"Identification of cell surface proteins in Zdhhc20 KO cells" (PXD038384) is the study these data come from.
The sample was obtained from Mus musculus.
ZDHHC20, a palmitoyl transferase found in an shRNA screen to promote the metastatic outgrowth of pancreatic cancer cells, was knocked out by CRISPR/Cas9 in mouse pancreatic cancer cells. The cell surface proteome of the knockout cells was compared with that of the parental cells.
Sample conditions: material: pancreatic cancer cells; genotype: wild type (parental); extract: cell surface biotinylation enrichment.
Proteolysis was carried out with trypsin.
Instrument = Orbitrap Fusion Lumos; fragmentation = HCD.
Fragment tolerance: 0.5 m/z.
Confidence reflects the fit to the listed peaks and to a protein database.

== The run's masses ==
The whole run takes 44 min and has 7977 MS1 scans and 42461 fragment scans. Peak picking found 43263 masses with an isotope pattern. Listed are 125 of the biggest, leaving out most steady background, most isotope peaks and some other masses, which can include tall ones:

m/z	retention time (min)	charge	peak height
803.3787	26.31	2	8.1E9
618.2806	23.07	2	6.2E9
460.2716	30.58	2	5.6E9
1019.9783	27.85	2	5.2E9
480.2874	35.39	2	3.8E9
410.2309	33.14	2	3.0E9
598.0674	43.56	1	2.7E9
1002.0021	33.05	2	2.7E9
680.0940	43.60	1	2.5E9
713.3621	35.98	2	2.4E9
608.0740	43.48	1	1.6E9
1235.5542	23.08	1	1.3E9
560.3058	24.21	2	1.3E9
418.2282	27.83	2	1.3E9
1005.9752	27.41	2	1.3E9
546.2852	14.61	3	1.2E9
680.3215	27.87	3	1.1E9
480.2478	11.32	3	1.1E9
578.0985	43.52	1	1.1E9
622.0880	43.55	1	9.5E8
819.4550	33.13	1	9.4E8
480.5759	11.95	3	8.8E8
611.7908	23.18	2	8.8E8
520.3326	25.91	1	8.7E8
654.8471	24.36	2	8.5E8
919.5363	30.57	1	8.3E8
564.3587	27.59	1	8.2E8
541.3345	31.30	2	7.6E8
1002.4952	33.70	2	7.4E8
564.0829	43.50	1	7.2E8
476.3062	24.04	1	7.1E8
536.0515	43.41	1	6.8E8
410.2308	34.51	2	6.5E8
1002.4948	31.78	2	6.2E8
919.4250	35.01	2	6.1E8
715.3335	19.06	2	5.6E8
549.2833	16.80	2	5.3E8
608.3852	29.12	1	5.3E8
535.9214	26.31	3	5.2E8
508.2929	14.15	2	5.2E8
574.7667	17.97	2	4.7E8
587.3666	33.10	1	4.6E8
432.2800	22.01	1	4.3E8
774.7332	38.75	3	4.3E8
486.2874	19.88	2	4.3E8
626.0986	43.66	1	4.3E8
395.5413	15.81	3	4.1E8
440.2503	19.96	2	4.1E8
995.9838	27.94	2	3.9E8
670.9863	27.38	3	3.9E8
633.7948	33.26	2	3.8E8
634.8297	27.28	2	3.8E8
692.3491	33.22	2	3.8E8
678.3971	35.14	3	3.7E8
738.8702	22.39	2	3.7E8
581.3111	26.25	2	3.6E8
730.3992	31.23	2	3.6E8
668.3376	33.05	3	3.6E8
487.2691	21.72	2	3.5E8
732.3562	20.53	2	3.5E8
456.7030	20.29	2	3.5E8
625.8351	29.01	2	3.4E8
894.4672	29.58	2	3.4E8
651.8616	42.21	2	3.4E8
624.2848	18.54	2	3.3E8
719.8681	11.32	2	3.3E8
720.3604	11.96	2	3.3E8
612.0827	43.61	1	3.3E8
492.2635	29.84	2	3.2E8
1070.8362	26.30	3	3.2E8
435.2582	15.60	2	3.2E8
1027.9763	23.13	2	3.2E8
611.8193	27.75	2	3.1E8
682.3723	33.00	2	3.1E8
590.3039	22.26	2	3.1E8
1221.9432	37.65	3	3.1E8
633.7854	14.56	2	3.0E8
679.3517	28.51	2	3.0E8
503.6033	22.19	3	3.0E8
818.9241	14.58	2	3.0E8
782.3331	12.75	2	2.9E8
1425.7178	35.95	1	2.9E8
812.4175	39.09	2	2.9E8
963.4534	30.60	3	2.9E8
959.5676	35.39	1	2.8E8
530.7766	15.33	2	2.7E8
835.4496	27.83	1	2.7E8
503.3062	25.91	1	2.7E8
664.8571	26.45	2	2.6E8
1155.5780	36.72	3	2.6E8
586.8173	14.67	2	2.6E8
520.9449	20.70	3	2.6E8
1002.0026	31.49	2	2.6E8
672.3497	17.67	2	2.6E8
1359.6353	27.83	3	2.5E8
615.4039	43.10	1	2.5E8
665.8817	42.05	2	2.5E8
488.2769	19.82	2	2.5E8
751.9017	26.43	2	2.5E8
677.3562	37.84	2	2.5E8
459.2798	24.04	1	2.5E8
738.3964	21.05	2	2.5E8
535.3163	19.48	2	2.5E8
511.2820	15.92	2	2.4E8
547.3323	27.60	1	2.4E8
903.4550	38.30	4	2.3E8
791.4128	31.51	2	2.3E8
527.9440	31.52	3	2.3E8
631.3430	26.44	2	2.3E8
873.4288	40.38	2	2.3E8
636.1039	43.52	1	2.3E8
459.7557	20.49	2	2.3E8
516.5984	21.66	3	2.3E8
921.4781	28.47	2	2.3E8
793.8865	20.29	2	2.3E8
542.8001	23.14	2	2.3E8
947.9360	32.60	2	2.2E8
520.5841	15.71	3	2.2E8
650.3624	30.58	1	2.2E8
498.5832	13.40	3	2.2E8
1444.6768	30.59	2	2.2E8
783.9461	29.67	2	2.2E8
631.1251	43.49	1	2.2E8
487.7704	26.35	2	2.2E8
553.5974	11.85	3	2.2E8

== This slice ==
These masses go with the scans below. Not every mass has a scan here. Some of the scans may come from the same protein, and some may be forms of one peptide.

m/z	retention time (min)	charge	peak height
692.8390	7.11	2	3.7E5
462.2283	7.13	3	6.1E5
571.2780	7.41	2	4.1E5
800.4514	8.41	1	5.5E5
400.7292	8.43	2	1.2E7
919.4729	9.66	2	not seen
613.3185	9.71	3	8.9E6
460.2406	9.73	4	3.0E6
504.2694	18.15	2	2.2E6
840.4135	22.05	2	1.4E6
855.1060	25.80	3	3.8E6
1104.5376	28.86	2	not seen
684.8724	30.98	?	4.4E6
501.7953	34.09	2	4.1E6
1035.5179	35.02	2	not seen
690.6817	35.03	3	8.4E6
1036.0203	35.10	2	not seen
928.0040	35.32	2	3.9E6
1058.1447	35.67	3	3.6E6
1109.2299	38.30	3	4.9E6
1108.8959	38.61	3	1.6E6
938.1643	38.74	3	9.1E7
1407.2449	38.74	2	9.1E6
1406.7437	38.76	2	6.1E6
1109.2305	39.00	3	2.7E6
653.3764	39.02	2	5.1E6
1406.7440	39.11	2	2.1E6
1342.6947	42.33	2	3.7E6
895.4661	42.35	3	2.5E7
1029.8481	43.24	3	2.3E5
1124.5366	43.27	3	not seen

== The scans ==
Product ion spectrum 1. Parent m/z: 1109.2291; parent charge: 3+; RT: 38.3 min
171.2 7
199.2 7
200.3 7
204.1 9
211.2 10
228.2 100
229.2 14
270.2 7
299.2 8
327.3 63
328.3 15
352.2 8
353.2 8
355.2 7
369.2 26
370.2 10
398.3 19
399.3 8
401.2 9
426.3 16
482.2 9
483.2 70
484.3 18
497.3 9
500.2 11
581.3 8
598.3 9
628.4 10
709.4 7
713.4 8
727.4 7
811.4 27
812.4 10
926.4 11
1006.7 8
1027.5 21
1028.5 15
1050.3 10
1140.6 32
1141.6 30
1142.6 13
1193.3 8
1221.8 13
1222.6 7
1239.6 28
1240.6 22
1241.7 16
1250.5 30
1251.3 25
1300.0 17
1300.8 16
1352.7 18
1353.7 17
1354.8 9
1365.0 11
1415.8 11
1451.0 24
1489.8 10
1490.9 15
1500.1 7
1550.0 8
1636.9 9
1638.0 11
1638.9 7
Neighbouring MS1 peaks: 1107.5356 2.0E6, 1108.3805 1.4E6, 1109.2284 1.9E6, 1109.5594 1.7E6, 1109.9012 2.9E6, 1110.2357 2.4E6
Suggested sequence: VQVVATEVGGSSLSSTADFHLVLTDVN[+0.9840]DNPPR - unlikely / VQVVATEVGGSSLSSTADFHLVLTDVNDNPPR as its M+1 isotope - unlikely / VQVVATEVGGSSLSSTADFHLVLTDVNDN[+0.9840]PPR - unlikely
Protein: Cadherin-17 (Cdh17, Q9R100), if the peptide is right
Peak labels (best match): 211.2 -> b_2-NH3; 228.2 -> b_2; 299.2 -> a_3; 327.3 -> b_3; 352.2 -> y_3-NH3; 369.2 -> y_3; 398.3 -> a_4; 426.3 -> b_4; 483.2 -> y_4; 484.3 -> y_4+i; 497.3 -> b_5; 581.3 -> y_5-NH3 or b_6-NH3; 598.3 -> y_5; 709.4 -> b_7-H2O; 713.4 -> y_6; 727.4 -> b_7; 812.4 -> y_7; 1006.7 -> y_18^2; 1027.5 -> b_11; 1028.5 -> y_9; 1050.3 -> y_19^2; 1140.6 -> b_23-H2O^2; 1141.6 -> y_10; 1142.6 -> y_10+i; 1240.6 -> y_11; 1241.7 -> y_11+i; 1250.5 -> y_24^2; 1353.7 -> y_12; 1354.8 -> y_12+i; 1365.0 -> b_27^2 or y_26^2; 1451.0 -> y_28^2; 1490.9 -> y_13; 1500.1 -> y_29^2; 1550.0 -> y_30^2; 1638.0 -> y_14; 1638.9 -> y_14+i

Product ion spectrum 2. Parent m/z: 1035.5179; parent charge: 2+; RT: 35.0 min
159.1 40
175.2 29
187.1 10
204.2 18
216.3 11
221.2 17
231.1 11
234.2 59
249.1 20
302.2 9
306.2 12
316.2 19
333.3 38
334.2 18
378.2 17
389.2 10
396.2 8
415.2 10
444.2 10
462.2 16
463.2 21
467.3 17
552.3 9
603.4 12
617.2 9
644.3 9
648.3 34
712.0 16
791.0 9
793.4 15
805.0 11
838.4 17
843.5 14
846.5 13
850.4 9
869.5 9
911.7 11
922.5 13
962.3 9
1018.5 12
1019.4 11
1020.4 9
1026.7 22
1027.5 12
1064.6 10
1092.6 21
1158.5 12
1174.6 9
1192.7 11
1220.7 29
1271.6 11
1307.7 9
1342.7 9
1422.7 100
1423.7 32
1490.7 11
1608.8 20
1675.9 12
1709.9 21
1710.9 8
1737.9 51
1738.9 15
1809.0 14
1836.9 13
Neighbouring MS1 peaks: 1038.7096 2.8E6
Suggested sequence: FTFALGREGLQSDWEVSK - confident
Protein: Cadherin-17 (Cdh17, Q9R100)
Peak labels: 159.1 -> W immonium; 216.3 -> y_2-H2O; 221.2 -> a_2; 231.1 -> b_2-H2O; 234.2 -> y_2; 249.1 -> b_2; 316.2 -> y_3-NH3; 333.3 -> y_3; 378.2 -> b_3-H2O; 396.2 -> b_3; 444.2 -> y_4-H2O; 462.2 -> y_4; 467.3 -> b_4; 552.3 -> a_5; 648.3 -> y_5; 712.0 -> b_13^2; 793.4 -> b_7; 805.0 -> b_14^2; 850.4 -> y_7; 869.5 -> b_15^2; 911.7 -> y_16^2; 922.5 -> b_8; 1026.7 -> prec-H2O^2; 1064.6 -> a_10; 1092.6 -> b_10; 1192.7 -> a_11; 1220.7 -> b_11; 1307.7 -> b_12; 1422.7 -> b_13; 1423.7 -> b_13+i; 1490.7 -> y_13; 1608.8 -> b_14; 1709.9 -> a_15; 1737.9 -> b_15; 1738.9 -> b_15+i; 1809.0 -> a_16; 1836.9 -> b_16

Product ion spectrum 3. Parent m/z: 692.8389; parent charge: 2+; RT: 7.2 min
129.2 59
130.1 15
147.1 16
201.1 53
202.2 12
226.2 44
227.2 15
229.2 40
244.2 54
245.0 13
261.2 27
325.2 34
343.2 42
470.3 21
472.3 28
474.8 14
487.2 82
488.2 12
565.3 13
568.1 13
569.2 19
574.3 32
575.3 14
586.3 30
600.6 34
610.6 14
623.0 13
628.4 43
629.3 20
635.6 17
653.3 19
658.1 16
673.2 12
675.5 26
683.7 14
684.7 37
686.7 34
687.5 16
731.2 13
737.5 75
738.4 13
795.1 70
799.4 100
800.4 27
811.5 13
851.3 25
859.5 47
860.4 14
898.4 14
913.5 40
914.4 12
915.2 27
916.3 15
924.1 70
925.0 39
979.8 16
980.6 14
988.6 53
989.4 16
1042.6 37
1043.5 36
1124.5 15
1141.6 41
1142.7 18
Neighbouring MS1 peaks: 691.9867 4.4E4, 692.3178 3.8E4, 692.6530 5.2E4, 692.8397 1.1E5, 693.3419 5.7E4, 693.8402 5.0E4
Suggested sequence: DKVENPQSPENK - confident
Protein: Cadherin-17 (Cdh17, Q9R100)
Peak labels: 129.2 -> y_1-H2O; 147.1 -> y_1; 226.2 -> b_2-H2O; 244.2 -> b_2; 261.2 -> y_2; 325.2 -> b_3-H2O; 343.2 -> b_3; 470.3 -> y_4-NH3; 472.3 -> b_4; 487.2 -> y_4; 488.2 -> y_4+i; 569.2 -> b_5-NH3; 574.3 -> y_5; 575.3 -> y_5+i; 586.3 -> b_5; 635.6 -> y_11^2; 683.7 -> prec-H2O^2; 799.4 -> y_7; 800.4 -> y_7+i; 811.5 -> b_7; 898.4 -> b_8; 913.5 -> y_8; 914.4 -> y_8+i; 1042.6 -> y_9; 1124.5 -> b_10; 1141.6 -> y_10; 1142.7 -> y_10+i

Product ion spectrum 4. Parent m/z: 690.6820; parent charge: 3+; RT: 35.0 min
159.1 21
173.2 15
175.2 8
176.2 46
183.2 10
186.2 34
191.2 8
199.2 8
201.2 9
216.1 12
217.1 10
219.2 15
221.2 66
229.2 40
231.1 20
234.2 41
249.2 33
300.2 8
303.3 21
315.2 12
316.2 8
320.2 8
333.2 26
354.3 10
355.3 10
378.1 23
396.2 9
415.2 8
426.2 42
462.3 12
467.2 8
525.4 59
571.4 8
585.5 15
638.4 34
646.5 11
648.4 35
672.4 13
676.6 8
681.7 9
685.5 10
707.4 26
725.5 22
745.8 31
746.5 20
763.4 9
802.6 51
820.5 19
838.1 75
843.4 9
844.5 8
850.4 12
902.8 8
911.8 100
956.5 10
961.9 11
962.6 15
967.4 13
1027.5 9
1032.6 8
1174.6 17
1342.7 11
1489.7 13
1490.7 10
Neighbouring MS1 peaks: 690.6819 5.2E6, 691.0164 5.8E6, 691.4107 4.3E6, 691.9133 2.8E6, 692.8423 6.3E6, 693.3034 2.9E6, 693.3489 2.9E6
Same neutral mass as scan 2, at another charge and at about the same time. The peaks in common include that scan's b_3, b_4, y_2, y_3, y_4, y_5, y_7 and y_16^2.
Suggested sequence: FTFALGREGLQSDWEVSK - confident
Protein: Cadherin-17 (Cdh17, Q9R100)
Peak labels: 159.1 -> W immonium; 216.1 -> y_2-H2O; 221.2 -> a_2; 231.1 -> b_2-H2O; 234.2 -> y_2; 249.2 -> b_2; 315.2 -> y_3-H2O; 333.2 -> y_3; 396.2 -> b_3; 462.3 -> y_4; 467.2 -> b_4; 648.4 -> y_5; 745.8 -> y_13^2; 763.4 -> y_6; 802.6 -> y_14^2; 838.1 -> y_15^2; 850.4 -> y_7; 902.8 -> y_16-H2O^2; 911.8 -> y_16^2; 961.9 -> y_17^2

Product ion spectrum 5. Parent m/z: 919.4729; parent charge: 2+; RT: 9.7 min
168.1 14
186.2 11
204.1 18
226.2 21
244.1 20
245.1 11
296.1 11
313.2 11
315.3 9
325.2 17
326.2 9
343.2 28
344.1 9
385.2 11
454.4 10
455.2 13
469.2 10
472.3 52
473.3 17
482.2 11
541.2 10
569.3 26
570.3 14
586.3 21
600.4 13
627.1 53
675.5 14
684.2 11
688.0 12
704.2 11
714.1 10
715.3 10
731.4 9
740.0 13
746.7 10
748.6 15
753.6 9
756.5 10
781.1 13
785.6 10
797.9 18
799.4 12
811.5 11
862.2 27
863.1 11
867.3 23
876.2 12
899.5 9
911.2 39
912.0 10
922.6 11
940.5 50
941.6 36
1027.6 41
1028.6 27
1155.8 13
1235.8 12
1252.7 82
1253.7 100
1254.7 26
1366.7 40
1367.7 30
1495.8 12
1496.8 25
Against scan 3, the neutral mass is about 453.27 Da heavier. Recurring here: scan 3's b_2, b_3, b_5 and b_7. Moved by the same mass: scan 3's y_1 to 600.4 (y_5 here), y_4 to 940.5 (y_8 here), y_5 to 1027.6 (y_9 here), y_7 to 1252.7 (y_11 here), y_8 to 1366.7 (y_12 here).
Suggested sequence: DKVENPQSPENKPLRS - confident
Protein: Cadherin-17 (Cdh17, Q9R100)
Peak labels: 226.2 -> b_2-H2O; 244.1 -> b_2; 315.3 -> a_3; 325.2 -> b_3-H2O; 343.2 -> b_3; 454.4 -> b_4-H2O or y_4-H2O; 455.2 -> b_4-NH3; 472.3 -> y_4 or b_4; 569.3 -> b_5-NH3; 586.3 -> b_5; 600.4 -> y_5; 627.1 -> y_11^2; 748.6 -> y_13^2; 797.9 -> y_14^2; 811.5 -> b_7; 862.2 -> y_15^2; 922.6 -> y_8-H2O; 940.5 -> y_8; 941.6 -> y_8+i; 1027.6 -> y_9; 1028.6 -> y_9+i; 1155.8 -> y_10; 1252.7 -> y_11; 1366.7 -> y_12; 1367.7 -> y_12+i; 1495.8 -> y_13

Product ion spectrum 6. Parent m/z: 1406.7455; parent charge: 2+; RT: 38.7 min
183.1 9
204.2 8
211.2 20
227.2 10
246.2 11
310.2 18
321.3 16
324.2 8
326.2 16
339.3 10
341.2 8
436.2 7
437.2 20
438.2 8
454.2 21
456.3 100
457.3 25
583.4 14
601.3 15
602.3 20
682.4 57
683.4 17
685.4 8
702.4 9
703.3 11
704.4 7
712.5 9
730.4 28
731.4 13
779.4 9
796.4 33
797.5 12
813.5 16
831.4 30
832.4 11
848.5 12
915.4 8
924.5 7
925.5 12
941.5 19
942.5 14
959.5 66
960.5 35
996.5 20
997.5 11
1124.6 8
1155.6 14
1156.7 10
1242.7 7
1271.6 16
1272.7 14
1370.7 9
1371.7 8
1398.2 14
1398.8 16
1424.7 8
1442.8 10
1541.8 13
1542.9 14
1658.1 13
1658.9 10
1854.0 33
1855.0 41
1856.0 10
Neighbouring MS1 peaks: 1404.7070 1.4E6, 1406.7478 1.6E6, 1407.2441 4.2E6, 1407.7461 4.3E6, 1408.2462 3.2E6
Suggested sequence: KPLDFETQPVSSIVFQAENPEPLVK - confident
Protein: Cadherin-17 (Cdh17, Q9R100)
Peak labels: 246.2 -> y_2; 321.3 -> b_3-H2O; 339.3 -> b_3; 341.2 -> y_3-H2O; 436.2 -> b_4-H2O; 437.2 -> b_4-NH3; 454.2 -> b_4; 456.3 -> y_4; 457.3 -> y_4+i; 583.4 -> b_5-H2O; 601.3 -> b_5; 682.4 -> y_6; 683.4 -> y_6+i; 702.4 -> a_6; 730.4 -> b_6; 731.4 -> b_6+i; 779.4 -> y_7-NH3; 796.4 -> y_7; 797.5 -> y_7+i; 813.5 -> b_7-H2O; 831.4 -> b_7; 832.4 -> b_7+i; 925.5 -> y_8; 941.5 -> b_8-H2O; 959.5 -> b_8; 960.5 -> b_8+i; 996.5 -> y_9; 997.5 -> y_9+i; 1124.6 -> y_10; 1155.6 -> b_10; 1156.7 -> b_10+i; 1242.7 -> b_11; 1271.6 -> y_11; 1272.7 -> y_11+i; 1370.7 -> y_12; 1371.7 -> y_12+i; 1424.7 -> b_13-H2O; 1442.8 -> b_13; 1541.8 -> b_14; 1542.9 -> b_14+i; 1854.0 -> y_17; 1855.0 -> y_17+i

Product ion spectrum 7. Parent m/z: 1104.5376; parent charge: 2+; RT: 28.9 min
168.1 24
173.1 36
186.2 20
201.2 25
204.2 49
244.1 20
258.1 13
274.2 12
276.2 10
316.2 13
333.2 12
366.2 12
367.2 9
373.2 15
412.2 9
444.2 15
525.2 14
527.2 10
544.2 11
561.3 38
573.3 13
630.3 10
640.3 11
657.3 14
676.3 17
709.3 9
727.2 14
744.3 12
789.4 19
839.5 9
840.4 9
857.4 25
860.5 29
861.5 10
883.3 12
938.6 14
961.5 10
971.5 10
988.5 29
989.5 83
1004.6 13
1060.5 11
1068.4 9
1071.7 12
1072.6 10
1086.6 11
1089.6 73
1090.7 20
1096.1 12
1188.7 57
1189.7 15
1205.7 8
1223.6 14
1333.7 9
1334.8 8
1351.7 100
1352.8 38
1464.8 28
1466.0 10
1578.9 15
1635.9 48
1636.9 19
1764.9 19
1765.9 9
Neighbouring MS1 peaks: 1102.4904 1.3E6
Suggested sequence: SIDQEGNIYVTQALDREEK - confident
Protein: Cadherin-17 (Cdh17, Q9R100)
Peak labels: 173.1 -> a_2; 201.2 -> b_2; 258.1 -> y_2-H2O; 276.2 -> y_2; 316.2 -> b_3; 444.2 -> b_4; 544.2 -> y_4-NH3; 561.3 -> y_4; 573.3 -> b_5; 630.3 -> b_6; 676.3 -> y_5; 727.2 -> b_7-NH3; 744.3 -> b_7; 789.4 -> y_6; 839.5 -> b_8-H2O; 857.4 -> b_8; 860.5 -> y_7; 861.5 -> y_7+i; 971.5 -> y_8-NH3; 988.5 -> y_8; 1004.6 -> y_17^2; 1089.6 -> y_9; 1090.7 -> y_9+i; 1188.7 -> y_10; 1189.7 -> y_10+i; 1333.7 -> y_11-H2O; 1334.8 -> y_11-H2O+i; 1351.7 -> y_11; 1352.8 -> y_11+i; 1464.8 -> y_12; 1466.0 -> y_12+i; 1578.9 -> y_13; 1635.9 -> y_14; 1636.9 -> y_14+i; 1764.9 -> y_15; 1765.9 -> y_15+i

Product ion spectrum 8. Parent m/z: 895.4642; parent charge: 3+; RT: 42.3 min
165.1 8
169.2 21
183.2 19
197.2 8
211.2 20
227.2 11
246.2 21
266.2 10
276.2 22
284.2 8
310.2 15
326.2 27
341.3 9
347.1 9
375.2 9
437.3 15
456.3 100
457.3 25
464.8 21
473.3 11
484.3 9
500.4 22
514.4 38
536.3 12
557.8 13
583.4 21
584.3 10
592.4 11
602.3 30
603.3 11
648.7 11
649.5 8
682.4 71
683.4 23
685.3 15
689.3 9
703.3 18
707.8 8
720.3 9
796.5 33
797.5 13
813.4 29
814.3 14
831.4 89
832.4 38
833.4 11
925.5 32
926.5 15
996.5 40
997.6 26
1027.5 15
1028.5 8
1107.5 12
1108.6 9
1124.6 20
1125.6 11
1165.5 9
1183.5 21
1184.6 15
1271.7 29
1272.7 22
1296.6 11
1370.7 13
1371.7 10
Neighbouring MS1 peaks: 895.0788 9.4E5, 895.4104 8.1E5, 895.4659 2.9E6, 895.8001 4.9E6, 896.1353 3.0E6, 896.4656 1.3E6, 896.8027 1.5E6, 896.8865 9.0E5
Compared with scan 6, the neutral mass is about 128.11 Da lighter. The peaks in common include that scan's y_4, y_6, y_7, y_8, y_9, y_10, y_11 and y_12. Shifted by that mass: scan 6's b_3 to 211.2 (b_2 here), b_4 to 326.2 (b_3 here), b_5 to 473.3 (b_4 here), b_6 to 602.3 (b_5 here), b_7 to 703.3 (b_6 here).
Suggested sequence: PLDFETQPVSSIVFQAENPEPLVK - confident
Protein: Cadherin-17 (Cdh17, Q9R100)
Peak labels: 183.2 -> a_2; 211.2 -> b_2; 246.2 -> y_2; 326.2 -> b_3; 341.3 -> y_3-H2O; 456.3 -> y_4; 457.3 -> y_4+i; 473.3 -> b_4; 514.4 -> b_9^2; 602.3 -> b_5; 603.3 -> b_5+i; 682.4 -> y_6; 683.4 -> y_6+i; 685.3 -> b_6-H2O; 703.3 -> b_6; 796.5 -> y_7; 797.5 -> y_7+i; 813.4 -> b_7-H2O; 831.4 -> b_7; 832.4 -> b_7+i; 925.5 -> y_8; 926.5 -> y_8+i; 996.5 -> y_9; 997.6 -> y_9+i; 1027.5 -> b_9; 1028.5 -> b_9+i; 1124.6 -> y_10; 1125.6 -> y_10+i; 1183.5 -> b_11-H2O; 1271.7 -> y_11; 1272.7 -> y_11+i; 1296.6 -> b_12-H2O; 1370.7 -> y_12; 1371.7 -> y_12+i

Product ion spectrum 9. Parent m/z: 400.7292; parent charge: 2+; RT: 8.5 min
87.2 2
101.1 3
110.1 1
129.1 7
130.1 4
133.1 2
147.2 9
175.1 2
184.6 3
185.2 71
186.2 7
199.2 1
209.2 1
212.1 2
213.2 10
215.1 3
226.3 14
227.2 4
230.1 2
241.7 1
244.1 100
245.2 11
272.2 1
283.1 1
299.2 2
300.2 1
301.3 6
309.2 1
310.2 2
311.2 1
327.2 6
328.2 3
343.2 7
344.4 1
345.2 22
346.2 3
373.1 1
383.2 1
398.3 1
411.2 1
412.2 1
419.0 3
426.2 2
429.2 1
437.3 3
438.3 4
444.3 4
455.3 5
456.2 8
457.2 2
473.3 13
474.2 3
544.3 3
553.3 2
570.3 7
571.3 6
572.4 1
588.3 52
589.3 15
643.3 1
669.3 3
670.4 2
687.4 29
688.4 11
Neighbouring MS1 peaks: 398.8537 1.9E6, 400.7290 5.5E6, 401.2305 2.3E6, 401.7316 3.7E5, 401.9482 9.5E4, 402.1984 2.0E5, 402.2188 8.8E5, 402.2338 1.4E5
Suggested sequence: LVDQTPK - confident
Protein: Cadherin-17 (Cdh17, Q9R100)
Peak labels: 129.1 -> y_1-H2O; 147.2 -> y_1; 185.2 -> a_2; 213.2 -> b_2; 226.3 -> y_2-H2O; 244.1 -> y_2; 310.2 -> b_3-H2O; 327.2 -> y_3-H2O; 345.2 -> y_3; 455.3 -> y_4-H2O; 473.3 -> y_4; 474.2 -> y_4+i; 570.3 -> y_5-H2O; 588.3 -> y_5; 589.3 -> y_5+i; 669.3 -> y_6-H2O; 687.4 -> y_6; 688.4 -> y_6+i

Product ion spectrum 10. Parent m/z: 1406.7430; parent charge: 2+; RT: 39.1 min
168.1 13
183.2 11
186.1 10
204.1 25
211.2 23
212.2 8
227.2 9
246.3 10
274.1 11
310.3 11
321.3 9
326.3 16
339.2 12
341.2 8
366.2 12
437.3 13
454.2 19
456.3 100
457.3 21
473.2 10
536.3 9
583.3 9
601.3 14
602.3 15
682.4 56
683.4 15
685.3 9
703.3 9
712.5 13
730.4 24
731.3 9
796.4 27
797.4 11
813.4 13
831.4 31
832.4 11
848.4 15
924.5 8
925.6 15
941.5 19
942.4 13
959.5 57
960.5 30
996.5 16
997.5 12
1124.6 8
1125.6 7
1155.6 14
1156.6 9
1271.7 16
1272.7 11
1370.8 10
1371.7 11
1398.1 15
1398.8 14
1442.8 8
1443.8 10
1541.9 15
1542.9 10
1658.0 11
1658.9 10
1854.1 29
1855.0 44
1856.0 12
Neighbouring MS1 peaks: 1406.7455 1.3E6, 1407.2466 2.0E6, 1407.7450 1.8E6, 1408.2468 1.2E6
The same precursor as scan 6 and at about the same time. The peaks in common include scan 6's y_6, y_7, y_8, y_9, y_10, y_11, y_12 and y_17.
Suggested sequence: KPLDFETQPVSSIVFQAENPEPLVK - confident
Protein: Cadherin-17 (Cdh17, Q9R100)
Peak labels: 246.3 -> y_2; 321.3 -> b_3-H2O; 339.2 -> b_3; 341.2 -> y_3-H2O; 437.3 -> b_4-NH3; 454.2 -> b_4; 456.3 -> y_4; 457.3 -> y_4+i; 583.3 -> b_5-H2O; 601.3 -> b_5; 682.4 -> y_6; 683.4 -> y_6+i; 712.5 -> b_6-H2O; 730.4 -> b_6; 731.3 -> b_6+i; 796.4 -> y_7; 797.4 -> y_7+i; 813.4 -> b_7-H2O; 831.4 -> b_7; 832.4 -> b_7+i; 925.6 -> y_8; 941.5 -> b_8-H2O; 959.5 -> b_8; 960.5 -> b_8+i; 996.5 -> y_9; 997.5 -> y_9+i; 1124.6 -> y_10; 1155.6 -> b_10; 1156.6 -> b_10+i; 1271.7 -> y_11; 1272.7 -> y_11+i; 1370.8 -> y_12; 1442.8 -> b_13; 1541.9 -> b_14; 1542.9 -> b_14+i; 1658.0 -> y_15; 1658.9 -> y_15+i; 1854.1 -> y_17

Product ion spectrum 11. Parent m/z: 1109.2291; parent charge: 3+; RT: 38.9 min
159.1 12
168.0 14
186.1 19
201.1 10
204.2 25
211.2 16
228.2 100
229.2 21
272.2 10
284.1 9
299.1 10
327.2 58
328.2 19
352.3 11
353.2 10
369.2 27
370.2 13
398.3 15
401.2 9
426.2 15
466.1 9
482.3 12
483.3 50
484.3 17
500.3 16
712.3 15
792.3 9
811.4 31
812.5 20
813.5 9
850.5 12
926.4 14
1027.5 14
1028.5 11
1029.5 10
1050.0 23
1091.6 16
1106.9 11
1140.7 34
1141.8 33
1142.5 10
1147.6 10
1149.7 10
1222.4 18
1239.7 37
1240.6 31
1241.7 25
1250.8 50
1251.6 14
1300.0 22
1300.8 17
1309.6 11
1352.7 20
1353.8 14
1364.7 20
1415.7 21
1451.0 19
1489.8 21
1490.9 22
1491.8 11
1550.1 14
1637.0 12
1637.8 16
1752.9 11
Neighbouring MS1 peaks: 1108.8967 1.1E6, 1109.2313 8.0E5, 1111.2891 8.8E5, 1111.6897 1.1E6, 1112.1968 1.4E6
Suggested sequence: unassigned

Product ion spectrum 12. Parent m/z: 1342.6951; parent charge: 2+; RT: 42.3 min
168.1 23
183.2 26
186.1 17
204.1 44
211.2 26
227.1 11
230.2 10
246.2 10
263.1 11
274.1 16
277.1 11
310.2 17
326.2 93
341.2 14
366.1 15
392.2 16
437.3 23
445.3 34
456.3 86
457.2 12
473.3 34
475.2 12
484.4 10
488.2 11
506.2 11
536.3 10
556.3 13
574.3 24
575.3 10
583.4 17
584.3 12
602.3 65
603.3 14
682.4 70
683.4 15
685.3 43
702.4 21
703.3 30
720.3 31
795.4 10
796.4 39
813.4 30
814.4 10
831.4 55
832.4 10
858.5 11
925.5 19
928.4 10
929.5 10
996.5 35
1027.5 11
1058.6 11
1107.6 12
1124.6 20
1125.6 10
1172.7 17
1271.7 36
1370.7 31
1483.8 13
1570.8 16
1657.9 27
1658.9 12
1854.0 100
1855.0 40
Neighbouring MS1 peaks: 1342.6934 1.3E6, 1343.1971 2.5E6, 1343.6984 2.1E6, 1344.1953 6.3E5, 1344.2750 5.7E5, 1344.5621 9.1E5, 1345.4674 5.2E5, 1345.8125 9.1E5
The same neutral mass as scan 8, in a different charge state and at about the same time. Recurring here: that scan's y_4, y_6, y_7, y_8, y_9, y_10, y_11 and y_12.
Suggested sequence: PLDFETQPVSSIVFQAENPEPLVK - confident
Protein: Cadherin-17 (Cdh17, Q9R100)
Peak labels: 183.2 -> a_2; 211.2 -> b_2; 246.2 -> y_2; 326.2 -> b_3; 341.2 -> y_3-H2O; 445.3 -> a_4; 456.3 -> y_4; 457.2 -> y_4+i; 473.3 -> b_4; 574.3 -> a_5; 602.3 -> b_5; 603.3 -> b_5+i; 682.4 -> y_6; 683.4 -> y_6+i; 685.3 -> b_6-H2O; 703.3 -> b_6; 796.4 -> y_7; 813.4 -> b_7-H2O; 831.4 -> b_7; 832.4 -> b_7+i; 925.5 -> y_8; 928.4 -> b_8; 996.5 -> y_9; 1027.5 -> b_9; 1107.6 -> y_10-NH3; 1124.6 -> y_10; 1125.6 -> y_10+i; 1271.7 -> y_11; 1370.7 -> y_12; 1483.8 -> y_13; 1570.8 -> y_14; 1657.9 -> y_15; 1658.9 -> y_15+i; 1854.0 -> y_17; 1855.0 -> y_17+i

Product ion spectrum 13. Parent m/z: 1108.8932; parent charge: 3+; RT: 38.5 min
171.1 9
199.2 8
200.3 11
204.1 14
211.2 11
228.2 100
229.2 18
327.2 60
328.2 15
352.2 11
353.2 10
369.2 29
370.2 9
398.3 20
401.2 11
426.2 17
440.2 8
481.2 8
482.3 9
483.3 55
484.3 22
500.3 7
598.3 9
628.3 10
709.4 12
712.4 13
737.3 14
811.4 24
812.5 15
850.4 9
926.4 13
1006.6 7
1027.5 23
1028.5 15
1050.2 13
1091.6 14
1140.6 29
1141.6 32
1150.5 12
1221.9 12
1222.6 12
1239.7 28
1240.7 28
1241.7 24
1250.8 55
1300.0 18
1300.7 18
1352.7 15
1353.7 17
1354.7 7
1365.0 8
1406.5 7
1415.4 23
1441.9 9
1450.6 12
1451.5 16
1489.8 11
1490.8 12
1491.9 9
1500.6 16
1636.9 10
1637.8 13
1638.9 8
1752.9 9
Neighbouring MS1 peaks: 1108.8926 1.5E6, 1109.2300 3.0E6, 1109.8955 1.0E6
Suggested sequence: VQVVATEVGGSSLSSTADFHLVLTDVNDNPPR - confident
Protein: Cadherin-17 (Cdh17, Q9R100)
Peak labels: 200.3 -> a_2; 211.2 -> b_2-NH3; 228.2 -> b_2; 327.2 -> b_3; 352.2 -> y_3-NH3; 369.2 -> y_3; 370.2 -> y_3+i; 398.3 -> a_4; 426.2 -> b_4; 483.3 -> y_4; 484.3 -> y_4+i; 598.3 -> y_5; 709.4 -> b_7-H2O; 712.4 -> y_6; 811.4 -> y_7; 812.5 -> y_7+i; 926.4 -> y_8; 1027.5 -> y_9 or b_11; 1140.6 -> y_10; 1221.9 -> y_23^2; 1239.7 -> y_11; 1300.0 -> y_25^2; 1352.7 -> y_12; 1406.5 -> y_27-NH3^2; 1450.6 -> y_28^2; 1489.8 -> y_13; 1490.8 -> y_29-H2O^2; 1636.9 -> y_14

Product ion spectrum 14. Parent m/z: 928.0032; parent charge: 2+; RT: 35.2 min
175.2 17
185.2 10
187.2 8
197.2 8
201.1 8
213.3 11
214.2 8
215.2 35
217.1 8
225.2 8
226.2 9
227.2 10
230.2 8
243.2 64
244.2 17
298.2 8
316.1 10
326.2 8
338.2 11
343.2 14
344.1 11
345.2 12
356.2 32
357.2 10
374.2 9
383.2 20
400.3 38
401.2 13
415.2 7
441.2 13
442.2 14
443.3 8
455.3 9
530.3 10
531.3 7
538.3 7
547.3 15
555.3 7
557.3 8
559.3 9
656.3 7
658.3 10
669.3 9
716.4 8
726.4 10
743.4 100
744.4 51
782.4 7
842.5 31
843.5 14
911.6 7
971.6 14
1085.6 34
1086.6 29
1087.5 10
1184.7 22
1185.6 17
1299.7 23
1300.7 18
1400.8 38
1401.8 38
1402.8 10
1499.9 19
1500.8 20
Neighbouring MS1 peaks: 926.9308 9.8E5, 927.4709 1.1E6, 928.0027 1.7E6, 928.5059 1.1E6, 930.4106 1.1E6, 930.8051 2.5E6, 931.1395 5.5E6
Suggested sequence: ELIVTDVNEVPVFPQR - confident
Protein: Cadherin-17 (Cdh17, Q9R100)
Peak labels: 175.2 -> y_1; 215.2 -> a_2; 225.2 -> b_2-H2O; 243.2 -> b_2; 338.2 -> b_3-H2O; 356.2 -> b_3; 357.2 -> b_3+i; 383.2 -> y_3-NH3; 400.3 -> y_3; 401.2 -> y_3+i; 455.3 -> b_4; 530.3 -> y_4-NH3; 538.3 -> b_5-H2O; 547.3 -> y_4; 726.4 -> y_6-NH3; 743.4 -> y_6; 744.4 -> y_6+i; 842.5 -> y_7; 843.5 -> y_7+i; 971.6 -> y_8; 1085.6 -> y_9; 1086.6 -> y_9+i; 1184.7 -> y_10; 1185.6 -> y_10+i; 1299.7 -> y_11; 1300.7 -> y_11+i; 1400.8 -> y_12; 1401.8 -> y_12+i; 1499.9 -> y_13; 1500.8 -> y_13+i

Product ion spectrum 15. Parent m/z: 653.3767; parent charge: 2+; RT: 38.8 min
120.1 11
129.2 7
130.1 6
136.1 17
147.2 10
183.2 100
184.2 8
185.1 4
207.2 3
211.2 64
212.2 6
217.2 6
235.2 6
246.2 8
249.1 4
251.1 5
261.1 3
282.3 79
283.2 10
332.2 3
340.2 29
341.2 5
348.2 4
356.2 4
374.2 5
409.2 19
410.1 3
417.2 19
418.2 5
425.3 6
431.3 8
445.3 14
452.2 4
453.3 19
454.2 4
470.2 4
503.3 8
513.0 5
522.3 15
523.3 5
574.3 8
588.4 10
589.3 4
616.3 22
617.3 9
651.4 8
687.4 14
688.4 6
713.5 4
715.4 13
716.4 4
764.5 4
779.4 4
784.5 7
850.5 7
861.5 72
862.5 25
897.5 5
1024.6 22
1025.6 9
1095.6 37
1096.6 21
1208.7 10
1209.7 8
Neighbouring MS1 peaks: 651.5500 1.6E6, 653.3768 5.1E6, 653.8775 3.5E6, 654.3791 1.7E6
Suggested sequence: PLAYPLEIYVK - confident
Protein: Cadherin-17 (Cdh17, Q9R100)
Peak labels: 129.2 -> y_1-H2O; 136.1 -> Y immonium; 147.2 -> y_1; 183.2 -> a_2; 211.2 -> b_2; 246.2 -> y_2; 282.3 -> b_3; 409.2 -> y_3; 410.1 -> y_3+i; 417.2 -> a_4; 431.3 -> y_7^2; 445.3 -> b_4; 513.0 -> y_8^2; 522.3 -> y_4; 523.3 -> y_4+i; 651.4 -> y_5; 764.5 -> y_6; 784.5 -> b_7; 861.5 -> y_7; 862.5 -> y_7+i; 897.5 -> b_8; 1024.6 -> y_8; 1025.6 -> y_8+i; 1095.6 -> y_9; 1096.6 -> y_9+i; 1208.7 -> y_10; 1209.7 -> y_10+i

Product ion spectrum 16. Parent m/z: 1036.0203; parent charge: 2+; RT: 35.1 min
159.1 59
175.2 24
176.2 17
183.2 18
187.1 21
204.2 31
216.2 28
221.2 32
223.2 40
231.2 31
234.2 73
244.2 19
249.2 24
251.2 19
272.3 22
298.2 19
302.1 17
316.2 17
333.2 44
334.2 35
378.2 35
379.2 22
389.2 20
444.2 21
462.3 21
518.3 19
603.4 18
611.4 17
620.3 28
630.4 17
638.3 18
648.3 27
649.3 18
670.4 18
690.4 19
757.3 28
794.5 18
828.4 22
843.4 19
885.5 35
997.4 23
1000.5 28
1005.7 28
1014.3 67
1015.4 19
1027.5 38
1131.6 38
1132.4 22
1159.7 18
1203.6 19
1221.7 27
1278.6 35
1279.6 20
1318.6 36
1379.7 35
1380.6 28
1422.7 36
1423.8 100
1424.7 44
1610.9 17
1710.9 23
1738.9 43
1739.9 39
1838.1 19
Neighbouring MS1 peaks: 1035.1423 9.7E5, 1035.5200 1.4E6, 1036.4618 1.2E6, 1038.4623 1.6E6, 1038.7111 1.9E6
Suggested sequence: FTFALGREGLQSDWEVSK as its M+1 isotope - likely / FTFALGREGLQ[+0.9840]SDWEVSK - unlikely
The 1 Da shift has two readings: isotope or deamidation.
Protein: Cadherin-17 (Cdh17, Q9R100)
Peak labels (best match): 159.1 -> W immonium; 216.2 -> y_2-H2O; 221.2 -> a_2; 231.2 -> b_2-H2O; 234.2 -> y_2; 249.2 -> b_2; 316.2 -> y_3-NH3; 333.2 -> y_3; 378.2 -> b_3-H2O; 444.2 -> y_4-H2O; 462.3 -> y_4; 630.4 -> y_5-H2O or y_11-H2O^2; 648.3 -> y_5; 1203.6 -> b_11-NH3; 1422.7 -> b_13

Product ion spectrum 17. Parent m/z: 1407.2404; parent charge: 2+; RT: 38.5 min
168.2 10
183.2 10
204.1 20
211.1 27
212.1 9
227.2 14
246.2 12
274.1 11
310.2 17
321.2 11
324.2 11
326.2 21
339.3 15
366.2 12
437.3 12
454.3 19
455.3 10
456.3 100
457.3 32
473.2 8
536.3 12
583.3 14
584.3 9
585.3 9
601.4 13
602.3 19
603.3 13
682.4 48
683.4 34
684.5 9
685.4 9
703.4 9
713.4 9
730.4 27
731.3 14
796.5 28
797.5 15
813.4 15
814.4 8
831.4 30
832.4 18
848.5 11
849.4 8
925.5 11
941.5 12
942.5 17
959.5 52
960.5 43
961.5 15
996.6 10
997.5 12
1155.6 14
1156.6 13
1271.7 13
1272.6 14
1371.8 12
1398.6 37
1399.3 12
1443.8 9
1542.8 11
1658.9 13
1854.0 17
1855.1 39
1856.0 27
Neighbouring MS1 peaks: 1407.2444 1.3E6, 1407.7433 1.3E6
Suggested sequence: KPLDFETQPVSSIVFQ[+0.9840]AENPEPLVK - possible / KPLDFETQPVSSIVFQAENPEPLVK as its M+1 isotope - unlikely / KPLDFETQPVSSIVFQAEN[+0.9840]PEPLVK - unlikely
Protein: Cadherin-17 (Cdh17, Q9R100), if the peptide is right
Peak labels (best match): 246.2 -> y_2; 321.2 -> b_3-H2O; 339.3 -> b_3; 437.3 -> b_4-NH3; 454.3 -> b_4; 456.3 -> y_4; 457.3 -> y_4+i; 583.3 -> b_5-H2O; 585.3 -> y_5; 601.4 -> b_5; 682.4 -> y_6; 713.4 -> b_6-NH3; 730.4 -> b_6; 731.3 -> b_6+i; 796.5 -> y_7; 797.5 -> y_7+i; 813.4 -> b_7-H2O; 831.4 -> b_7; 832.4 -> b_7+i; 925.5 -> y_8; 941.5 -> b_8-H2O; 942.5 -> b_8-NH3; 959.5 -> b_8; 996.6 -> y_9; 1155.6 -> b_10; 1272.6 -> y_11; 1371.8 -> y_12; 1398.6 -> prec-H2O^2; 1658.9 -> y_15; 1855.1 -> y_17; 1856.0 -> y_17+i

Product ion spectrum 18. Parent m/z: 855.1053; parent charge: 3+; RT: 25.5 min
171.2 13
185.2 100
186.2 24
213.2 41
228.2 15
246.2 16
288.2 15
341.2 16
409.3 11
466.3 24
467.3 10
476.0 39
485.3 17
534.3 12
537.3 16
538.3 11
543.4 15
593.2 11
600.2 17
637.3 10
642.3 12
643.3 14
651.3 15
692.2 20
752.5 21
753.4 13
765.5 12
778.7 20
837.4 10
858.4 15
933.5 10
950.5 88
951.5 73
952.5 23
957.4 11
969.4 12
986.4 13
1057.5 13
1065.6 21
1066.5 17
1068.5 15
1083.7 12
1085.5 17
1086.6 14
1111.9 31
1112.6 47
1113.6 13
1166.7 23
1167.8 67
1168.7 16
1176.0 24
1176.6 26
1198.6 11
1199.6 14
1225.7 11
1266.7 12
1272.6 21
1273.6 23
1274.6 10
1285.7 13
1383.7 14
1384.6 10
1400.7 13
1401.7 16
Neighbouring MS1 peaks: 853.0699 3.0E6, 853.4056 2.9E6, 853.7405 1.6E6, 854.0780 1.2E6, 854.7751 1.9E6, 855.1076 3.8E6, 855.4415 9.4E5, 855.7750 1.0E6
Suggested sequence: IVQGDTEGRLEVVTDPTTN[+0.9840]AGYVK - possible / IVQGDTEGR[+0.9840]LEVVTDPTTNAGYVK - unlikely / IVQGDTEGRLEVVTDPTTNAGYVK as its M+1 isotope - unlikely
Protein: Cadherin-17 (Cdh17, Q9R100), if the peptide is right
Peak labels (best match): 185.2 -> a_2; 213.2 -> b_2; 228.2 -> y_2-H2O; 246.2 -> y_2; 341.2 -> b_3; 409.3 -> y_3; 466.3 -> y_4; 467.3 -> y_4+i; 485.3 -> a_5; 537.3 -> y_5; 753.4 -> y_7; 837.4 -> y_8-NH3; 951.5 -> y_9; 952.5 -> y_9+i; 1083.7 -> y_20^2; 1111.9 -> y_21^2; 1176.0 -> y_22^2; 1198.6 -> b_11; 1225.7 -> y_23^2; 1266.7 -> y_12

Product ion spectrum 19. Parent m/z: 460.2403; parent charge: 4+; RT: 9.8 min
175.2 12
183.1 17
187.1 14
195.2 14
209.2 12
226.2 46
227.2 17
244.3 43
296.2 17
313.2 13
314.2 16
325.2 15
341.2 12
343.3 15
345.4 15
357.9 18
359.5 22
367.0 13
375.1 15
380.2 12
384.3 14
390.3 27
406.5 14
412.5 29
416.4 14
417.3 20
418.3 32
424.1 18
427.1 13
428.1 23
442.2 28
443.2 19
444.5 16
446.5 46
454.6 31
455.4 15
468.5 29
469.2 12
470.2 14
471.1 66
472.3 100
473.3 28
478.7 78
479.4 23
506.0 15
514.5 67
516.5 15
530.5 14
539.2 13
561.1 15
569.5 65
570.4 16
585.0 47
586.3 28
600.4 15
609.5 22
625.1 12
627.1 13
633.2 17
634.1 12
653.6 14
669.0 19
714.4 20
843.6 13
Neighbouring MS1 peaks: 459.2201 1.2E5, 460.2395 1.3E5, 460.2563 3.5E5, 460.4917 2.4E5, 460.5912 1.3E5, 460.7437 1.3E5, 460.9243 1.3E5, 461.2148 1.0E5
The same neutral mass as scan 5, at another charge and at about the same time. Recurring here: scan 5's b_2, b_3, b_5, y_5 and y_11^2.
Suggested sequence: DKVENPQSPENKPLRS - confident
Protein: Cadherin-17 (Cdh17, Q9R100)
Peak labels: 244.3 -> b_2; 325.2 -> b_3-H2O; 343.3 -> b_3; 357.9 -> y_6^2; 418.3 -> y_11^3; 471.1 -> y_8^2; 472.3 -> y_4; 473.3 -> y_4+i; 514.5 -> y_9^2; 586.3 -> b_5; 600.4 -> y_5; 627.1 -> y_11^2; 714.4 -> y_6; 843.6 -> y_7

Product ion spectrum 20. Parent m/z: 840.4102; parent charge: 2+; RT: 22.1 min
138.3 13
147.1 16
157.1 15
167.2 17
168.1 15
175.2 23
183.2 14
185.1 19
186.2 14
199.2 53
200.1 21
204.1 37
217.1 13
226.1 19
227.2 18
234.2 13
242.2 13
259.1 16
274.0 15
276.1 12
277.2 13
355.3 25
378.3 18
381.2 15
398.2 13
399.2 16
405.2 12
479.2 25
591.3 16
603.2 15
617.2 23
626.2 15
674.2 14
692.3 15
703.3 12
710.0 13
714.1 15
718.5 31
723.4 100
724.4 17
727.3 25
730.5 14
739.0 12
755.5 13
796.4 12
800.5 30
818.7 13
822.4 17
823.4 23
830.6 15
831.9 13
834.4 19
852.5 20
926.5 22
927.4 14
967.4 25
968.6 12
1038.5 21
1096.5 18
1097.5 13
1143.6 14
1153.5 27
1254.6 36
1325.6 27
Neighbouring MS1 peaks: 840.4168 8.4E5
Suggested sequence: IIQATDADEPFTGSSK - confident
Protein: Cadherin-17 (Cdh17, Q9R100)
Peak labels: 147.1 -> y_1; 199.2 -> a_2; 217.1 -> y_2-NH3; 227.2 -> b_2; 234.2 -> y_2; 355.3 -> b_3; 378.3 -> y_4; 479.2 -> y_5; 626.2 -> y_6; 718.5 -> y_14-H2O^2; 723.4 -> y_7; 724.4 -> y_7+i; 727.3 -> y_14^2; 800.5 -> a_8; 834.4 -> y_8-H2O; 852.5 -> y_8; 967.4 -> y_9; 968.6 -> y_9+i; 1038.5 -> y_10; 1153.5 -> y_11; 1254.6 -> y_12; 1325.6 -> y_13

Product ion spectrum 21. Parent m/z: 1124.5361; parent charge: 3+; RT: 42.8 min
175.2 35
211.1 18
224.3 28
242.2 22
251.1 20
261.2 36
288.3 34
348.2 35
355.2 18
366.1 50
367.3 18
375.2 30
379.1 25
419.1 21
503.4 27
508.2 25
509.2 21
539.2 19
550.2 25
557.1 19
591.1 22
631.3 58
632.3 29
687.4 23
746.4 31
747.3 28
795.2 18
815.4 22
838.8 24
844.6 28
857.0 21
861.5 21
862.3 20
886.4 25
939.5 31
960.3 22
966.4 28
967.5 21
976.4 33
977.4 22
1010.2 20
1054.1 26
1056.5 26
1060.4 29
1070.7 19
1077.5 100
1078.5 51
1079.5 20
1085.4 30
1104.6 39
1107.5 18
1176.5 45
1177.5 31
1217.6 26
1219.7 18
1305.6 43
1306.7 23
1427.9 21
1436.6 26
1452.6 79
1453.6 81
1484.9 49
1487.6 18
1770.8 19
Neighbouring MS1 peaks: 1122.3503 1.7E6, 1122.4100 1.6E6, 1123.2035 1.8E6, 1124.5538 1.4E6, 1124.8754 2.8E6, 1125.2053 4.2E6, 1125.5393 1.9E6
Suggested sequence: DYTGLFFCHPLSAPGSLIFEVTDDDQQSLR - confident
Protein: Cadherin-17 (Cdh17, Q9R100)
Peak labels: 175.2 -> y_1; 251.1 -> a_2; 288.3 -> y_2; 375.2 -> y_3; 419.1 -> b_4-H2O; 503.4 -> y_4; 539.2 -> y_9^2; 550.2 -> b_5; 591.1 -> b_10^2; 631.3 -> y_5; 632.3 -> y_5+i; 746.4 -> y_6; 861.5 -> y_7; 960.3 -> y_17^2 or b_18^2; 976.4 -> y_8; 977.4 -> y_8+i; 1056.5 -> a_9; 1060.4 -> y_9-NH3; 1077.5 -> y_9; 1078.5 -> y_9+i; 1176.5 -> y_10; 1177.5 -> y_10+i; 1305.6 -> y_11; 1306.7 -> y_11+i; 1452.6 -> y_12 or b_13

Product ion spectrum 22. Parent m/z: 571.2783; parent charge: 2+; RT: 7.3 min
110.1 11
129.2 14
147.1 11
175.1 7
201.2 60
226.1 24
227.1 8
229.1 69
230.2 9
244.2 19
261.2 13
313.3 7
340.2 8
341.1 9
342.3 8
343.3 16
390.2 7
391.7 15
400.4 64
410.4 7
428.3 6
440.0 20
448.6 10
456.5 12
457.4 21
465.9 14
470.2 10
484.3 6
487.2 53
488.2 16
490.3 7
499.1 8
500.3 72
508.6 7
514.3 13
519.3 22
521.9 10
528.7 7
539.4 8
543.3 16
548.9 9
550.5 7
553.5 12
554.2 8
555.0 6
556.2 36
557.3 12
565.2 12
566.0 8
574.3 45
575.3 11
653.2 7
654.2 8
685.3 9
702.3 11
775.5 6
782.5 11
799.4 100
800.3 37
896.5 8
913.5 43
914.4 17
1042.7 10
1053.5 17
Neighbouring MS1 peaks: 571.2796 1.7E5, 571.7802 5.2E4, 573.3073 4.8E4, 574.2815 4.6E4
Compared with scan 3, the neutral mass is about 243.12 Da lighter. Shared peaks include that scan's y_1, y_2, y_4, y_5, y_7 and y_8. Moved by the same mass: scan 3's b_4 to 229.1 (b_2 here), b_5 to 343.3 (b_3 here).
Suggested sequence: VENPQSPENK - confident
Protein: Cadherin-17 (Cdh17, Q9R100)
Peak labels: 129.2 -> y_1-H2O; 147.1 -> y_1; 201.2 -> a_2; 229.1 -> b_2; 244.2 -> y_2-NH3; 261.2 -> y_2; 343.3 -> b_3; 390.2 -> y_3; 400.4 -> y_7^2; 457.4 -> y_8^2; 470.2 -> y_4-NH3; 487.2 -> y_4; 488.2 -> y_4+i; 521.9 -> y_9^2; 574.3 -> y_5; 575.3 -> y_5+i; 685.3 -> y_6-NH3; 702.3 -> y_6; 799.4 -> y_7; 800.3 -> y_7+i; 913.5 -> y_8; 914.4 -> y_8+i

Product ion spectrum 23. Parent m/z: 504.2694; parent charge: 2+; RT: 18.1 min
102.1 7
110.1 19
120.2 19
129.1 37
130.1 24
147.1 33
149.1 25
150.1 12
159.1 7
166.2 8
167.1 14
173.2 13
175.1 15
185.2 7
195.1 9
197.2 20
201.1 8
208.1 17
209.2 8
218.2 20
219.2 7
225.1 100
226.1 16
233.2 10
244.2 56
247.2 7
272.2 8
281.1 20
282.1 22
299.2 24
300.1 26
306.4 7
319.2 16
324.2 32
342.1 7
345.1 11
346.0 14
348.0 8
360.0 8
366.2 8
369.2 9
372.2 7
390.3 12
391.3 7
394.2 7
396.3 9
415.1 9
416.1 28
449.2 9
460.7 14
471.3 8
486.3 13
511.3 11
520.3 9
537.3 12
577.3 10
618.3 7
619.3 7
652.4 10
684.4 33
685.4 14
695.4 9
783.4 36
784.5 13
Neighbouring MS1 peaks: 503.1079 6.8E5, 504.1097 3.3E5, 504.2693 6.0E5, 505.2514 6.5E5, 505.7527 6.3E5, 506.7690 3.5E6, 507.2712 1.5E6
Suggested sequence: SHVFFATAK - confident
Protein: Cadherin-17 (Cdh17, Q9R100)
Peak labels: 110.1 -> H immonium; 120.2 -> F immonium; 129.1 -> y_1-H2O; 147.1 -> y_1; 197.2 -> a_2; 201.1 -> y_2-NH3; 218.2 -> y_2; 225.1 -> b_2; 319.2 -> y_3; 324.2 -> b_3; 372.2 -> y_4-H2O; 390.3 -> y_4; 471.3 -> b_4; 520.3 -> y_5-NH3; 537.3 -> y_5; 618.3 -> b_5; 684.4 -> y_6; 685.4 -> y_6+i; 783.4 -> y_7; 784.5 -> y_7+i

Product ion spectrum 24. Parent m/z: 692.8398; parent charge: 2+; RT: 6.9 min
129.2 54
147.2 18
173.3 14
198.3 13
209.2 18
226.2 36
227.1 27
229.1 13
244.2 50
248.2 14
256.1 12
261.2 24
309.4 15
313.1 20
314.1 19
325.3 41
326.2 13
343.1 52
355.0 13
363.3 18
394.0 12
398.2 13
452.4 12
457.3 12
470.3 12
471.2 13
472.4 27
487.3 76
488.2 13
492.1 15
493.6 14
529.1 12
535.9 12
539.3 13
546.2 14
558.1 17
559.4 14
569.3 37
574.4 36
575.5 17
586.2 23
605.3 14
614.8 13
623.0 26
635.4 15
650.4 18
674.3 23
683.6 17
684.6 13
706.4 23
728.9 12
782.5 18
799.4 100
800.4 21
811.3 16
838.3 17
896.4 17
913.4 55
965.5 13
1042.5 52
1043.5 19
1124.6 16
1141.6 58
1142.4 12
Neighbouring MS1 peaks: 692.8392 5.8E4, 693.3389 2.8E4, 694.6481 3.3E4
Same precursor as scan 3 and at about the same time. Shared peaks include that scan's y_2, y_4, y_5, y_7, y_8, y_9, y_10 and y_11^2.
Suggested sequence: DKVENPQSPENK - confident
Protein: Cadherin-17 (Cdh17, Q9R100)
Peak labels: 129.2 -> y_1-H2O; 147.2 -> y_1; 226.2 -> b_2-H2O; 244.2 -> b_2; 261.2 -> y_2; 325.3 -> b_3-H2O; 343.1 -> b_3; 457.3 -> y_8^2; 470.3 -> y_4-NH3; 472.4 -> b_4; 487.3 -> y_4; 488.2 -> y_4+i; 569.3 -> b_5-NH3; 574.4 -> y_5; 575.5 -> y_5+i; 586.2 -> b_5; 635.4 -> y_11^2; 799.4 -> y_7; 800.4 -> y_7+i; 913.4 -> y_8; 1042.5 -> y_9; 1043.5 -> y_9+i; 1124.6 -> b_10; 1141.6 -> y_10; 1142.4 -> y_10+i

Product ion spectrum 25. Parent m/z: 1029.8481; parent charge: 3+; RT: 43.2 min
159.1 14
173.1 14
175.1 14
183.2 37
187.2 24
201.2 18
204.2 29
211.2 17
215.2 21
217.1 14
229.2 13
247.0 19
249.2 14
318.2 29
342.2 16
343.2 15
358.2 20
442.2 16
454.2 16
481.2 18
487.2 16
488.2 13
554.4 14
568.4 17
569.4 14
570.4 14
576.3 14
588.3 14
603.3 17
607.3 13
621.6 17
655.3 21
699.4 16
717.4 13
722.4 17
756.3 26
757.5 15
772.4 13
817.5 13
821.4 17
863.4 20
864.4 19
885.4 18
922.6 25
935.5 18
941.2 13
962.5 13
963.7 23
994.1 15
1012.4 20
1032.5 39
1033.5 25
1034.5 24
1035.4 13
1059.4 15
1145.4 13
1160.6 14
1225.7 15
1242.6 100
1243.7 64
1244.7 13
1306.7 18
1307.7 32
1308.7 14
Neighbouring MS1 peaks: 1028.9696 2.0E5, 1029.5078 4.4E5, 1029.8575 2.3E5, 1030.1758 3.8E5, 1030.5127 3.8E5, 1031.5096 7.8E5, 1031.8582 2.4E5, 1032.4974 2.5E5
Suggested sequence: TLCYIQVNVIDINDQIPIFETSNYGSK - confident
Protein: Cadherin-17 (Cdh17, Q9R100)
Peak labels: 187.2 -> a_2; 215.2 -> b_2; 217.1 -> y_2-NH3; 318.2 -> b_3; 454.2 -> y_4; 481.2 -> b_4; 568.4 -> y_5; 576.3 -> b_5-H2O; 655.3 -> y_6; 722.4 -> b_6; 756.3 -> y_7; 757.5 -> y_7+i; 821.4 -> b_7; 885.4 -> y_8; 935.5 -> b_8; 1032.5 -> y_9; 1033.5 -> y_9+i; 1242.6 -> y_11; 1243.7 -> y_11+i

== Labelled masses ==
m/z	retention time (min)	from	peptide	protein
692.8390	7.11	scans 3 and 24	DKVENPQSPENK	Cdh17
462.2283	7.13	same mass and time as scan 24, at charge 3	DKVENPQSPENK	Cdh17
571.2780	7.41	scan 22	VENPQSPENK	Cdh17
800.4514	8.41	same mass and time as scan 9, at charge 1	LVDQTPK	Cdh17
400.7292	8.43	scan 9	LVDQTPK	Cdh17
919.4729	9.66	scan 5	DKVENPQSPENKPLRS	Cdh17
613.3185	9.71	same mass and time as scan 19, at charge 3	DKVENPQSPENKPLRS	Cdh17
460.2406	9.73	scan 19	DKVENPQSPENKPLRS	Cdh17
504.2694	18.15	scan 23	SHVFFATAK	Cdh17
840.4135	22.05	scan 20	IIQATDADEPFTGSSK	Cdh17
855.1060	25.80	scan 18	IVQGDTEGRLEVVTDPTTN[+0.9840]AGYVK (only a guess)	Cdh17, if the peptide is right
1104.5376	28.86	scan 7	SIDQEGNIYVTQALDREEK	Cdh17
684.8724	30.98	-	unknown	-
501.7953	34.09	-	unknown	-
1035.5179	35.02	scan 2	FTFALGREGLQSDWEVSK	Cdh17
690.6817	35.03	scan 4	FTFALGREGLQSDWEVSK	Cdh17
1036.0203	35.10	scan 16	FTFALGREGLQSDWEVSK as its M+1 isotope (uncertain)	Cdh17
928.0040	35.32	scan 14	ELIVTDVNEVPVFPQR	Cdh17
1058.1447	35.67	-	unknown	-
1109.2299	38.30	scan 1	VQVVATEVGGSSLSSTADFHLVLTDVN[+0.9840]DNPPR (only a guess)	Cdh17, if the peptide is right
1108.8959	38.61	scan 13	VQVVATEVGGSSLSSTADFHLVLTDVNDNPPR	Cdh17
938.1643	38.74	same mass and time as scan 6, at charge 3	KPLDFETQPVSSIVFQAENPEPLVK	Cdh17
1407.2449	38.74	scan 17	KPLDFETQPVSSIVFQ[+0.9840]AENPEPLVK (only a guess)	Cdh17, if the peptide is right
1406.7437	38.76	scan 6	KPLDFETQPVSSIVFQAENPEPLVK	Cdh17
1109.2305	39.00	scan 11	unknown	-
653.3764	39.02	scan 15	PLAYPLEIYVK	Cdh17
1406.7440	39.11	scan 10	KPLDFETQPVSSIVFQAENPEPLVK	Cdh17
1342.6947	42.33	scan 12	PLDFETQPVSSIVFQAENPEPLVK	Cdh17
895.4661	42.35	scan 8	PLDFETQPVSSIVFQAENPEPLVK	Cdh17
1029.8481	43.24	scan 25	TLCYIQVNVIDINDQIPIFETSNYGSK	Cdh17
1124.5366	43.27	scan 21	DYTGLFFCHPLSAPGSLIFEVTDDDQQSLR	Cdh17

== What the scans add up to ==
- Scans 2, 3, 4, 5, 6, 7, 8, 9, 10, 12, 13, 14, 15, 16, 19, 20, 21, 22, 23, 24 and 25: 15 peptides of Cadherin-17 (Cdh17, Q9R100). These scans cover residues 284-302, 304-312, 318-328, 380-386, 430-456, 470-485, 516-540, 553-568, 634-665, 669-698, 702-719 and 812-827 of its 827 residues. Scans 1, 17 and 18 may belong here too.